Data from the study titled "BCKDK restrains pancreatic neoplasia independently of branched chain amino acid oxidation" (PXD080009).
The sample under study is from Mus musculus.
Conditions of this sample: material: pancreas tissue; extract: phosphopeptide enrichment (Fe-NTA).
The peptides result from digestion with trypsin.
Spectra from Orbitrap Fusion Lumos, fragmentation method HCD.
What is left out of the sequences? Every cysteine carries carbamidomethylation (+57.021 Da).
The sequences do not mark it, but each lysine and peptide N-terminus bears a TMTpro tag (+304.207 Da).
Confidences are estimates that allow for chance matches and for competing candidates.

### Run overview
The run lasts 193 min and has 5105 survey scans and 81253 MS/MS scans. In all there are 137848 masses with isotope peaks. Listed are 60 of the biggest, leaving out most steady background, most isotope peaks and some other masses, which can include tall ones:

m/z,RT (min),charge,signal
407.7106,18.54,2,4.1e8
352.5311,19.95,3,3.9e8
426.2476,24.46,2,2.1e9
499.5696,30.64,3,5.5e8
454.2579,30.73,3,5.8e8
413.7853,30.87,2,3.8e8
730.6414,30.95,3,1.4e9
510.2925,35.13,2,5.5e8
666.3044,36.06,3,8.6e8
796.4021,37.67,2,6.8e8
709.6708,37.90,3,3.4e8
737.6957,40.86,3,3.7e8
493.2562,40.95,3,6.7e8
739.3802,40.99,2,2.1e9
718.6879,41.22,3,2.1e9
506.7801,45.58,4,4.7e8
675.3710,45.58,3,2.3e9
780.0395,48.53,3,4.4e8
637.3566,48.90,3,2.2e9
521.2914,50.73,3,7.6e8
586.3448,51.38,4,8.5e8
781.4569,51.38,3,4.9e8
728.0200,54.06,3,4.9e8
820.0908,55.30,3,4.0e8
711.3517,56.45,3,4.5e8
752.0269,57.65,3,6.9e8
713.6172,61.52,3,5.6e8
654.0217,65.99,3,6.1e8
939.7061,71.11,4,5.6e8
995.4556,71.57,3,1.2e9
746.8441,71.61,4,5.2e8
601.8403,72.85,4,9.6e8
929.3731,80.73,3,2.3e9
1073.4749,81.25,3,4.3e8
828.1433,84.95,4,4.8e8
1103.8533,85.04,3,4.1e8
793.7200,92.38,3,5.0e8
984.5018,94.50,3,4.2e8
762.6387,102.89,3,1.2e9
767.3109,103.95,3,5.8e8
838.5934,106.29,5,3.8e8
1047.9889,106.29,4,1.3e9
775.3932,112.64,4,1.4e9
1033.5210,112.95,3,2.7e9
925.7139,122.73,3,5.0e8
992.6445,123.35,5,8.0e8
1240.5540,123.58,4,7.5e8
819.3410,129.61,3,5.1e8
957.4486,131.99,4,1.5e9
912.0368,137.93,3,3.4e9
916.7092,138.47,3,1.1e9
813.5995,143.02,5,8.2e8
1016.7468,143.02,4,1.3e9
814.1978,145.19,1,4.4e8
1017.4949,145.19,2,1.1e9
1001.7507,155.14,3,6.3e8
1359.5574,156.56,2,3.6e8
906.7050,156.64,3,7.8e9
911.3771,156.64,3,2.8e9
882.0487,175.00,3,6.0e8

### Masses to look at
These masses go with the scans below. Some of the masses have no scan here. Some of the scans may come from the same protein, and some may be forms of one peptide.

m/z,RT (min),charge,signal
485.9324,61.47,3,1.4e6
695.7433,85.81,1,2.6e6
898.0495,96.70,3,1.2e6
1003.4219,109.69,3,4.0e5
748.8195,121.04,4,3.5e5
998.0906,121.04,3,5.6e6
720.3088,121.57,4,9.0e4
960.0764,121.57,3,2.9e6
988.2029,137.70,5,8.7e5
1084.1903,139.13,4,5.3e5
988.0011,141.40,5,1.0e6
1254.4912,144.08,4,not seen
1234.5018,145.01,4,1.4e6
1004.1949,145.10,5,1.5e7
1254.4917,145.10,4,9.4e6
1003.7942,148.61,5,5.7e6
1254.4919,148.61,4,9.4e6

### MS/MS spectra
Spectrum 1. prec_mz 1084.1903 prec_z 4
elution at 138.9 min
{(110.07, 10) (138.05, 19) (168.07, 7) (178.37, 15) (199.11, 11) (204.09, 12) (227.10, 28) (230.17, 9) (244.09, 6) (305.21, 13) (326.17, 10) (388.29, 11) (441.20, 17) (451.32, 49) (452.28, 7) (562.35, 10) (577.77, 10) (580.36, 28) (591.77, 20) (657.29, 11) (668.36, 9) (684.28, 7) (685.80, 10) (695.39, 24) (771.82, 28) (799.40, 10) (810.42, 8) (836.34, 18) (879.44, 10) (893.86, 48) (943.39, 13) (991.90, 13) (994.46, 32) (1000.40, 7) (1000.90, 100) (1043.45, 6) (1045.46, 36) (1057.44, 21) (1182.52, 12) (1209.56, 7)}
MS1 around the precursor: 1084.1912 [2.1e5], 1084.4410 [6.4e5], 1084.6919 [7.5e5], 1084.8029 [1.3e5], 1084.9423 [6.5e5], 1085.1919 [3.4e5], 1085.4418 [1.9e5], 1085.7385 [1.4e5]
Likeliest peptide: FSEMMDHMGGDEDVDLPEVDGADDDSQDS(ph)DDEK
Assignment confidence: good
Next best: none
Protein: Prostaglandin E synthase 3 (Ptges3, Q9R0Q7)
Peak identities:
ion	m/z
imm. H	110.07
internal PE-CO	199.11
internal PE	227.10
internal QD	244.09
intact tag	305.21
internal DLP	326.17
internal PEVD	441.20
y1	451.32
b1	452.28
y2-H2O	562.35
y2	580.36
b7++	591.77
b8++	657.29
b3	668.36
b9++	685.80
y3	695.39
b11++	771.82
b4	799.40
y4	810.42
b12++	836.34
y5-H3PO4	879.44
b13++	893.86
b14++	943.39
b15-H2O++	991.90
y6-H3PO4	994.46
b15++	1000.90
b6	1045.46
b16++	1057.44
b7	1182.52
y8-H3PO4	1209.56

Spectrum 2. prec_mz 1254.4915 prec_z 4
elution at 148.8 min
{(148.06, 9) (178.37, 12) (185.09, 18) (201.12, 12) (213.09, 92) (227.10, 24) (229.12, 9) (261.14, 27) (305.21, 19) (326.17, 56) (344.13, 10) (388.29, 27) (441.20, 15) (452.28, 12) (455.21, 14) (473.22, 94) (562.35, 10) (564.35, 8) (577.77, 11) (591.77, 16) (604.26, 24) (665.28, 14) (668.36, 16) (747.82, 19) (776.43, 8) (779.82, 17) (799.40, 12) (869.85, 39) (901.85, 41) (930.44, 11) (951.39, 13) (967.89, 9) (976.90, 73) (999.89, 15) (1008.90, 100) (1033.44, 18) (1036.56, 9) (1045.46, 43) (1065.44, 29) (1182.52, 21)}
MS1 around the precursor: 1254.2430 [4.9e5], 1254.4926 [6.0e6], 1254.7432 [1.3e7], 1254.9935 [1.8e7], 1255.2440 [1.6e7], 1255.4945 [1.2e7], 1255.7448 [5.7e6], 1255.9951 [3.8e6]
Relative to scan 1, this peptide measures about 681.20 Da heavier. The peaks in common include scan 1's b1, b3, b4, b6, b7 and b7++.
Likeliest peptide: FSEMMDHM(ox)GGDEDVDLPEVDGADDDS(ph)QDS(ph)DDEKMPDLE
Assignment confidence: good
Next best: none
Protein: Prostaglandin E synthase 3 (Ptges3, Q9R0Q7)
Peak identities:
ion	m/z
y1	148.06
internal PD-CO	185.09
internal DL-CO	201.12
internal PD	213.09
internal PE	227.10
internal DL	229.12
y2	261.14
intact tag	305.21
internal DLP	326.17
internal MPD	344.13
internal PEVD	441.20
b1	452.28
y4-H2O	455.21
y4	473.22
internal EK	562.35
internal KM	564.35
b7++	591.77
y5	604.26
b8++	665.28
b3	668.36
internal KMPD	776.43
b11++	779.82
b4	799.40
b13++	901.85
b5	930.44
b14++	951.39
b15-H2O++	999.89
b15++	1008.90
y6	1036.56
b6	1045.46
b16++	1065.44
b7	1182.52

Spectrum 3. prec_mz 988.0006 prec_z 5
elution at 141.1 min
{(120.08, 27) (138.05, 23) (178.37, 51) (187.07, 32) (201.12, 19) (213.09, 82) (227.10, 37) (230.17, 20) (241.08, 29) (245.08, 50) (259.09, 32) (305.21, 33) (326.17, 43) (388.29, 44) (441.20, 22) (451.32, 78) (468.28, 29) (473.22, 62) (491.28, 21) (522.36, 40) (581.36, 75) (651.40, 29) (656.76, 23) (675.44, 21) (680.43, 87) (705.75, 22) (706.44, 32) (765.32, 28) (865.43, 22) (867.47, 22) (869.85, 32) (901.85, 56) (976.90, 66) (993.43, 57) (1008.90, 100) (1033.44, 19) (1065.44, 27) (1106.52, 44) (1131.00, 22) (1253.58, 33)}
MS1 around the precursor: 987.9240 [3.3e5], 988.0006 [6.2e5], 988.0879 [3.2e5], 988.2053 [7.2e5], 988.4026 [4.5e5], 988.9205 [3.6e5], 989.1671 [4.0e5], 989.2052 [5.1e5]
Likeliest peptide: FSEM(ox)MDHMGGDEDVDLPEVDGADDDS(ph)QDSDDEKMPDLE selected as M+1
Assignment confidence: speculative
Next best: FSEMM(ox)DHMGGDEDVDLPEVDGADDDS(ph)QDSDDEKMPDLE selected as M+1 (speculative)
The doubt is over which residue is modified.
Protein: Prostaglandin E synthase 3 (Ptges3, Q9R0Q7), if the peptide is right
Peak identities for the first candidate:
ion	m/z
imm. F	120.08
intact tag	305.21
y4	473.22
b13++	901.85
b15++	1008.90
b16++	1065.44

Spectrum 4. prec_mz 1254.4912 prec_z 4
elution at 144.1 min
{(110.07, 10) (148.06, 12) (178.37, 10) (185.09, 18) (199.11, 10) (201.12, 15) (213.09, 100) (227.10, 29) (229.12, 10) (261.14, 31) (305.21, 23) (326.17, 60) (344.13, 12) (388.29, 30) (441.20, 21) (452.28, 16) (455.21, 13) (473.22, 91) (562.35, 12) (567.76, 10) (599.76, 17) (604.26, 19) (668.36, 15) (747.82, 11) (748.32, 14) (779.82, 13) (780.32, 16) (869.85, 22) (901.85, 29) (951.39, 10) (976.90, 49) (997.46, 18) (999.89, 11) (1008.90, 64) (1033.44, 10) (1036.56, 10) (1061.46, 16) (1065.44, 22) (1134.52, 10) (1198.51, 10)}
Same precursor as scan 2, but 5 min earlier. A modification may sit on another residue here, which would move the fragments between the two sites. The peaks in common include scan 2's b14++, b15++, b16++, y1, y2, y4, y5 and y6.
Likeliest peptide: FSEM(ox)MDHMGGDEDVDLPEVDGADDDS(ph)QDS(ph)DDEKMPDLE
Assignment confidence: tentative
Next best: FSEMM(ox)DHMGGDEDVDLPEVDGADDDS(ph)QDS(ph)DDEKMPDLE (speculative)
The doubt is over which residue is modified.
Protein: Prostaglandin E synthase 3 (Ptges3, Q9R0Q7)
Peak identities for the first candidate:
ion	m/z
imm. H	110.07
y1	148.06
internal PD-CO	185.09
internal PE-CO	199.11
internal DL-CO	201.12
internal PD	213.09
internal PE	227.10
internal DL	229.12
y2	261.14
intact tag	305.21
internal DLP	326.17
internal MPD	344.13
internal PEVD	441.20
b1	452.28
y4-H2O	455.21
y4	473.22
internal EK	562.35
b7++	599.76
y5	604.26
b3	668.36
b11++	779.82
b11++ isotope	780.32
b13++	901.85
b14++	951.39
b6-CH4SO	997.46
b15-H2O++	999.89
b15++	1008.90
y6	1036.56
b6	1061.46
b16++	1065.44
b7-CH4SO	1134.52
b7	1198.51

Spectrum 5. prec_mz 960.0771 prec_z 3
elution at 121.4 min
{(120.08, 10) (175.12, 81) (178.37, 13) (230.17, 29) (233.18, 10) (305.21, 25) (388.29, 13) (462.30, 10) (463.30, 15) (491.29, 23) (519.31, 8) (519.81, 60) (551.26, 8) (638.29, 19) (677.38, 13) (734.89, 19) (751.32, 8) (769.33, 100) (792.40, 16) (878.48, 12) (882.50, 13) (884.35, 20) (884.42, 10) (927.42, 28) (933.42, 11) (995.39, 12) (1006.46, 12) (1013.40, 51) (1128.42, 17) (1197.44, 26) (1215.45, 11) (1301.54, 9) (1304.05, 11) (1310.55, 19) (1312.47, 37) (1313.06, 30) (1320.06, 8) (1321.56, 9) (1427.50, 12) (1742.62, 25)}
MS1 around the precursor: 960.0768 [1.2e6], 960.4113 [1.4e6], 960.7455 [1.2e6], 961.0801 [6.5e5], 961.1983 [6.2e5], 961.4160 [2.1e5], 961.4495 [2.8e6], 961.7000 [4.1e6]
Likeliest peptide: WKDWEDDS(ph)DEDMSNFDR
Assignment confidence: firm
Next best: none
Protein: Prostaglandin E synthase 3 (Ptges3, Q9R0Q7)
Peak identities:
ion	m/z
imm. F	120.08
y1	175.12
intact tag	305.21
b2++	462.30
a1	463.30
b1	491.29
b3++	519.81
y4	551.26
y5	638.29
b5++	677.38
b6++	734.89
y6-H2O	751.32
y6	769.33
b7++	792.40
y7	884.35
b9-H3PO4++	884.42
parent-H3PO4+++	927.42
b9++	933.42
y8-H2O	995.39
b11-H3PO4++	1006.46
y8	1013.40
y9	1128.42
y10-H3PO4	1197.44
y11-H3PO4	1312.47
y12-H3PO4	1427.50
y14-H3PO4	1742.62

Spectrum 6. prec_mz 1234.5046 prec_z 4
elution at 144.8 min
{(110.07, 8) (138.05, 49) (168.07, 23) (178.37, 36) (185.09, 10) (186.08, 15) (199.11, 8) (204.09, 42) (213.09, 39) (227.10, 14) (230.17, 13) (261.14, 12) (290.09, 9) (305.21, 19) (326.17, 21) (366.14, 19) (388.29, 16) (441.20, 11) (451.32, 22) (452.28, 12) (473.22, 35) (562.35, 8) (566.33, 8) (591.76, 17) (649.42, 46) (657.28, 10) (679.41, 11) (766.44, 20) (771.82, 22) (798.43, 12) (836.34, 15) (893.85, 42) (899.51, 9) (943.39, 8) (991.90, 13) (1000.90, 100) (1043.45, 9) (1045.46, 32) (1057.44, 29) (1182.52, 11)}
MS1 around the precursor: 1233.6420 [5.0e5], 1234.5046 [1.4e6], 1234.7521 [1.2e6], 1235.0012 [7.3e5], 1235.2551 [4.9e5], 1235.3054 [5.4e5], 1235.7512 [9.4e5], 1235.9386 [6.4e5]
Likeliest peptide: FSEMMDHMGGDEDVDLPEVDGADDDSQDS(ph)DDEKM(ox)PDLE
Assignment confidence: tentative
Next best: FSEMMDHMGGDEDVDLPEVDGADDDS(ph)QDSDDEKM(ox)PDLE (tentative)
The doubt is over which residue is modified.
Protein: Prostaglandin E synthase 3 (Ptges3, Q9R0Q7)
Peak identities for the first candidate:
ion	m/z
imm. H	110.07
internal PD-CO	185.09
internal PE-CO	199.11
internal PD	213.09
internal PE	227.10
y2	261.14
intact tag	305.21
internal DLP	326.17
internal PEVD	441.20
b1	452.28
y4	473.22
internal EK	562.35
b7++	591.76
b8++	657.28
b11++	771.82
b12++	836.34
b13++	893.85
b14++	943.39
b15-H2O++	991.90
b15++	1000.90
b6	1045.46
b16++	1057.44
b7	1182.52

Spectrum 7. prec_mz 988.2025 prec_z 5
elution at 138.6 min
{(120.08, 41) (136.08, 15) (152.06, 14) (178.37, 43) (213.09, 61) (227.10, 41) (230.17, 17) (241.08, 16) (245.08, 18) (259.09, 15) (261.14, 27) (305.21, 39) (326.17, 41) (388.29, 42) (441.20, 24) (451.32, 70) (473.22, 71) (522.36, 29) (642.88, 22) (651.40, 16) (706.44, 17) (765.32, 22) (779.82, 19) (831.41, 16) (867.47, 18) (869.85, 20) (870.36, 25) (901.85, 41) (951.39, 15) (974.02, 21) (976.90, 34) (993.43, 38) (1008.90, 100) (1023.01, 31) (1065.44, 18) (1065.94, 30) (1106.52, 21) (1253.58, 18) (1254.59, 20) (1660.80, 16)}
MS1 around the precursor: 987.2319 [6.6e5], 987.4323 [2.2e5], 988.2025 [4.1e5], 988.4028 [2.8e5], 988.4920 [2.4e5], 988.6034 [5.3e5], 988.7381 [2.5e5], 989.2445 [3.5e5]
Likeliest peptide: FSEM(ox)MDHMGGDEDVDLPEVDGADDDSQDS(ph)DDEKMPDLE selected as M+2
Assignment confidence: speculative
Next best: FSEM(ox)MDHMGGDEDVDLPEVDGADDDS(ph)QDSDDEKMPDLE selected as M+2 (speculative); FSEMM(ox)DHMGGDEDVDLPEVDGADDDS(ph)QDSDDEKMPDLE selected as M+2 (speculative)
The doubt is over which residue is modified.
Protein: Prostaglandin E synthase 3 (Ptges3, Q9R0Q7), if the peptide is right
Peak identities for the first candidate:
ion	m/z
imm. F	120.08
y2	261.14
intact tag	305.21
internal DLP	326.17
internal PEVD	441.20
y4	473.22
b11++	779.82
b13++	901.85
b14++	951.39
b15++	1008.90
b16++	1065.44
b16++ isotope	1065.94

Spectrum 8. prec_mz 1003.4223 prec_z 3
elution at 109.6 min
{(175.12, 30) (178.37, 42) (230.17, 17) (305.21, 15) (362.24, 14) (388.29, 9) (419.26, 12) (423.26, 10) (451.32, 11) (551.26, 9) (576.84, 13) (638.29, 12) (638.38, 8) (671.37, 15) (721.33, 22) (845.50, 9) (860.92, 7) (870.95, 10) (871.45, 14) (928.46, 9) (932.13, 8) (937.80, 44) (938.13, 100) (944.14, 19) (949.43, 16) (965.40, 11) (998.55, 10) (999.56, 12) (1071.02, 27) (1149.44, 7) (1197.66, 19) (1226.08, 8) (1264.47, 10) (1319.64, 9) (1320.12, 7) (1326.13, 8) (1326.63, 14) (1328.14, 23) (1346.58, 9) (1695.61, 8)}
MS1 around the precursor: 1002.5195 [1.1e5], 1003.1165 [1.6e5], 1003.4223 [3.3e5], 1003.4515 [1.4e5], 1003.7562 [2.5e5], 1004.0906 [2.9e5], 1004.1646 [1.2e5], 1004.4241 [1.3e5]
Compared with scan 5, this peptide measures about 130.04 Da heavier. Recurring here: that scan's y1, y4 and y5.
Likeliest peptide: NWKDWEDDS(ph)DEDM(ox)SNFDR
Assignment confidence: fair
Next best: NWKDWEDDSDEDM(ox)S(ph)NFDR (speculative)
The doubt is over which residue is modified.
Protein: Prostaglandin E synthase 3 (Ptges3, Q9R0Q7)
Peak identities for the first candidate:
ion	m/z
y1	175.12
intact tag	305.21
b1	419.26
y4	551.26
b4++	576.84
y5	638.29
y6-CH4SO	721.33
y8-CH4SO	965.40

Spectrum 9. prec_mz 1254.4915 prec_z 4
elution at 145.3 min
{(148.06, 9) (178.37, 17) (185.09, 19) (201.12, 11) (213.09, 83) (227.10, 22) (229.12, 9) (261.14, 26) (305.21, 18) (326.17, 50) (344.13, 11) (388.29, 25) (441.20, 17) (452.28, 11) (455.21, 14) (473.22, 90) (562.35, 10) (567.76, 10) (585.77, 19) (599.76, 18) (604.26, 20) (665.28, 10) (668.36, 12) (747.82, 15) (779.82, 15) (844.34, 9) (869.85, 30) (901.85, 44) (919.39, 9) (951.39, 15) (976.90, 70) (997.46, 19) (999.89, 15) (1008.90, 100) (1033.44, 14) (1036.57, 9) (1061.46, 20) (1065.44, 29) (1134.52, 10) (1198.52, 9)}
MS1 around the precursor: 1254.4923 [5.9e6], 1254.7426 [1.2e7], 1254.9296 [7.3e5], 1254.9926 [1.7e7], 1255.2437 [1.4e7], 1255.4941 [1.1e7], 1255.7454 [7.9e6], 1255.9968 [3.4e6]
Same precursor as scan 2, but 4 min earlier. A modification may sit on another residue here, which would move the fragments between the two sites. Recurring here: scan 2's b14++, b15++, b16++, y1, y2, y4, y5 and y6.
Likeliest peptide: FSEM(ox)MDHMGGDEDVDLPEVDGADDDS(ph)QDS(ph)DDEKMPDLE
Assignment confidence: tentative
Next best: FSEMM(ox)DHMGGDEDVDLPEVDGADDDS(ph)QDS(ph)DDEKMPDLE (speculative)
The doubt is over which residue is modified.
Protein: Prostaglandin E synthase 3 (Ptges3, Q9R0Q7)
Peak identities for the first candidate:
ion	m/z
y1	148.06
internal PD-CO	185.09
internal DL-CO	201.12
internal PD	213.09
internal PE	227.10
internal DL	229.12
y2	261.14
intact tag	305.21
internal DLP	326.17
internal MPD	344.13
internal PEVD	441.20
b1	452.28
y4-H2O	455.21
y4	473.22
internal EK	562.35
b7++	599.76
y5	604.26
b8++	665.28
b3	668.36
b11++	779.82
b12++	844.34
b13++	901.85
b14++	951.39
b6-CH4SO	997.46
b15-H2O++	999.89
b15++	1008.90
y6	1036.57
b6	1061.46
b16++	1065.44
b7-CH4SO	1134.52
b7	1198.52

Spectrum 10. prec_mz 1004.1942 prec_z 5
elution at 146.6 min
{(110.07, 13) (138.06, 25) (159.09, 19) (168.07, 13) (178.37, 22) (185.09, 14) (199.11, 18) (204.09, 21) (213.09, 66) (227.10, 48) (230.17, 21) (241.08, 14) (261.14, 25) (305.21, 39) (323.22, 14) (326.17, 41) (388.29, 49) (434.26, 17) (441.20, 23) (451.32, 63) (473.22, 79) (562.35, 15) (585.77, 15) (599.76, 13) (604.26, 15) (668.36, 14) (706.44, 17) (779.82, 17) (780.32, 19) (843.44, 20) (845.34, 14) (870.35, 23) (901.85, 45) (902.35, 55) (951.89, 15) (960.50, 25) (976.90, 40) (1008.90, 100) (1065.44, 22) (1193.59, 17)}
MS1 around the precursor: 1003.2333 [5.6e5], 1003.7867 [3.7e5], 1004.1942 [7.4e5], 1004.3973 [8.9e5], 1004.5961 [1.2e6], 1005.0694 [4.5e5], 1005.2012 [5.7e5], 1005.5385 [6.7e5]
Likeliest peptide: FSEM(ox)MDHMGGDEDVDLPEVDGADDDS(ph)QDS(ph)DDEKMPDLE selected as M+2
Assignment confidence: speculative
Next best: FSEMM(ox)DHMGGDEDVDLPEVDGADDDS(ph)QDS(ph)DDEKMPDLE selected as M+2 (speculative)
The doubt is over which residue is modified.
Protein: Prostaglandin E synthase 3 (Ptges3, Q9R0Q7), if the peptide is right
Peak identities for the first candidate:
ion	m/z
imm. H	110.07
y2	261.14
intact tag	305.21
internal DLP	326.17
internal PEVD	441.20
y4	473.22
b7++	599.76
y5	604.26
b3	668.36
b11++	779.82
b11++ isotope	780.32
b13++	901.85
b13++ isotope	902.35
b15++	1008.90
b16++	1065.44

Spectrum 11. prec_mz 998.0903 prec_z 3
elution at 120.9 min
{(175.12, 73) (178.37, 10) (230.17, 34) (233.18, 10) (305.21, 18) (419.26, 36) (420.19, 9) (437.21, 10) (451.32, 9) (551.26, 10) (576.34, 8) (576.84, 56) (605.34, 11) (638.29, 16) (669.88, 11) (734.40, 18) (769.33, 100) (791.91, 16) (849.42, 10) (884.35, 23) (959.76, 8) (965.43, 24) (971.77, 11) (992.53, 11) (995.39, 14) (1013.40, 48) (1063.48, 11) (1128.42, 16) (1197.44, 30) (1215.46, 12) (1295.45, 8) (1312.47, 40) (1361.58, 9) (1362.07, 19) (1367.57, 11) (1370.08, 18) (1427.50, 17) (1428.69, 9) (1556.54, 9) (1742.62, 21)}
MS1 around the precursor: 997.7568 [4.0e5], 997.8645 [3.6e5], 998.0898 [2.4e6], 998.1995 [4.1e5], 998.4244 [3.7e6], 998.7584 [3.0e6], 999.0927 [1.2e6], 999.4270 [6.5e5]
Compared with scan 5, this peptide measures about 114.04 Da heavier. Shared peaks include scan 5's y1, y4, y5, y6, y7, y8 and y9. Moved by the same mass, divided by the ion's charge: scan 5's b1 to 605.34 (b2 here), b3++ to 576.84 (b4++ here), b5++ to 734.40 (b6++ here), b6++ to 791.91 (b7++ here), b7++ to 849.42 (b8++ here).
Likeliest peptide: NWKDWEDDS(ph)DEDMSNFDR
Assignment confidence: firm
Next best: none
Protein: Prostaglandin E synthase 3 (Ptges3, Q9R0Q7)
Peak identities:
ion	m/z
y1	175.12
intact tag	305.21
b1	419.26
y3-NH3	420.19
y3	437.21
y4	551.26
b4++	576.84
b2	605.34
y5	638.29
b5++	669.88
b6++	734.40
y6	769.33
b7++	791.91
b8++	849.42
y7	884.35
parent-H3PO4+++	965.43
y8-H2O	995.39
y8	1013.40
b12-H3PO4++	1063.48
y9	1128.42
y10-H3PO4	1197.44
y11-H3PO4	1312.47
y12-H3PO4	1427.50
y13-H3PO4	1556.54
y14-H3PO4	1742.62

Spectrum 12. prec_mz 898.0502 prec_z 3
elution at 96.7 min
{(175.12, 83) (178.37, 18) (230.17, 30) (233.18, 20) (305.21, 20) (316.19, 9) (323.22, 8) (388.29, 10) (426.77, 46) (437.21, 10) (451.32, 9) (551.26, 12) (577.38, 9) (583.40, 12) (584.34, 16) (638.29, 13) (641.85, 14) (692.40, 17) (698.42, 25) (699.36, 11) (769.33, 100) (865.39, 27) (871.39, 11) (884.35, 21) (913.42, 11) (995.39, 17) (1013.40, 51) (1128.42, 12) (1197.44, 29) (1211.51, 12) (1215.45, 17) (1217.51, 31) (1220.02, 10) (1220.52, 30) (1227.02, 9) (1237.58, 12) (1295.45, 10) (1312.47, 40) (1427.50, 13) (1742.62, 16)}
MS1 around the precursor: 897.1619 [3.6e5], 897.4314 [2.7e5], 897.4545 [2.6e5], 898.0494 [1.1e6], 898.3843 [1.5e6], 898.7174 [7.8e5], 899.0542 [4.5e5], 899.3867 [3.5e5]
Against scan 5, the neutral mass is about 186.08 Da lighter. The peaks in common include scan 5's y1, y4, y5, y6, y7, y8 and y9. Shifted by that mass, divided by the ion's charge: that scan's b3++ to 426.77 (b2++ here), b5++ to 584.34 (b4++ here), b6++ to 641.85 (b5++ here), b7++ to 699.36 (b6++ here).
Likeliest peptide: KDWEDDS(ph)DEDMSNFDR
Assignment confidence: firm
Next best: none
Protein: Prostaglandin E synthase 3 (Ptges3, Q9R0Q7)
Peak identities:
ion	m/z
y1	175.12
intact tag	305.21
b2++	426.77
y3	437.21
y4	551.26
b4++	584.34
y5	638.29
b5++	641.85
b6++	699.36
y6	769.33
parent-H3PO4+++	865.39
y7	884.35
b10-H3PO4++	913.42
y8-H2O	995.39
y8	1013.40
y9	1128.42
y10-H3PO4	1197.44
y11-H3PO4	1312.47
y12-H3PO4	1427.50
y14-H3PO4	1742.62

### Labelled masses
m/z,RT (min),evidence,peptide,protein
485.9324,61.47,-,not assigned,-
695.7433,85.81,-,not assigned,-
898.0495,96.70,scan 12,KDWEDDS(ph)DEDMSNFDR,Ptges3
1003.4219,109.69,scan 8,NWKDWEDDS(ph)DEDM(ox)SNFDR (site uncertain),Ptges3
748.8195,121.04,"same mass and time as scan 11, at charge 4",NWKDWEDDS(ph)DEDMSNFDR,Ptges3
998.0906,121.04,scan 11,NWKDWEDDS(ph)DEDMSNFDR,Ptges3
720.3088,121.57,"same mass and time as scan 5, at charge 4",WKDWEDDS(ph)DEDMSNFDR,Ptges3
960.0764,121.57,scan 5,WKDWEDDS(ph)DEDMSNFDR,Ptges3
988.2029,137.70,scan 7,FSEM(ox)MDHMGGDEDVDLPEVDGADDDSQDS(ph)DDEKMPDLE selected as M+2 (only a guess),"Ptges3, if the peptide is right"
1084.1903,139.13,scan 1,FSEMMDHMGGDEDVDLPEVDGADDDSQDS(ph)DDEK,Ptges3
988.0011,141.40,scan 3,FSEM(ox)MDHMGGDEDVDLPEVDGADDDS(ph)QDSDDEKMPDLE selected as M+1 (only a guess),"Ptges3, if the peptide is right"
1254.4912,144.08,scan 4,FSEM(ox)MDHMGGDEDVDLPEVDGADDDS(ph)QDS(ph)DDEKMPDLE (site uncertain),Ptges3
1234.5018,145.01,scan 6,FSEMMDHMGGDEDVDLPEVDGADDDSQDS(ph)DDEKM(ox)PDLE (site uncertain),Ptges3
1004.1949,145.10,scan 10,FSEM(ox)MDHMGGDEDVDLPEVDGADDDS(ph)QDS(ph)DDEKMPDLE selected as M+2 (only a guess),"Ptges3, if the peptide is right"
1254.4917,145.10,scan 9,FSEM(ox)MDHMGGDEDVDLPEVDGADDDS(ph)QDS(ph)DDEKMPDLE (site uncertain),Ptges3
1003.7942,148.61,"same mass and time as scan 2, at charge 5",FSEMMDHM(ox)GGDEDVDLPEVDGADDDS(ph)QDS(ph)DDEKMPDLE,Ptges3
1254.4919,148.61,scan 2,FSEMMDHM(ox)GGDEDVDLPEVDGADDDS(ph)QDS(ph)DDEKMPDLE,Ptges3

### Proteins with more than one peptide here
- Scans 1, 2, 4, 5, 6, 8, 9, 11 and 12: 5 peptides of Prostaglandin E synthase 3 (Ptges3, Q9R0Q7). These scans cover residues 105-160 of its 160 residues. Scans 3, 7 and 10 may belong here too.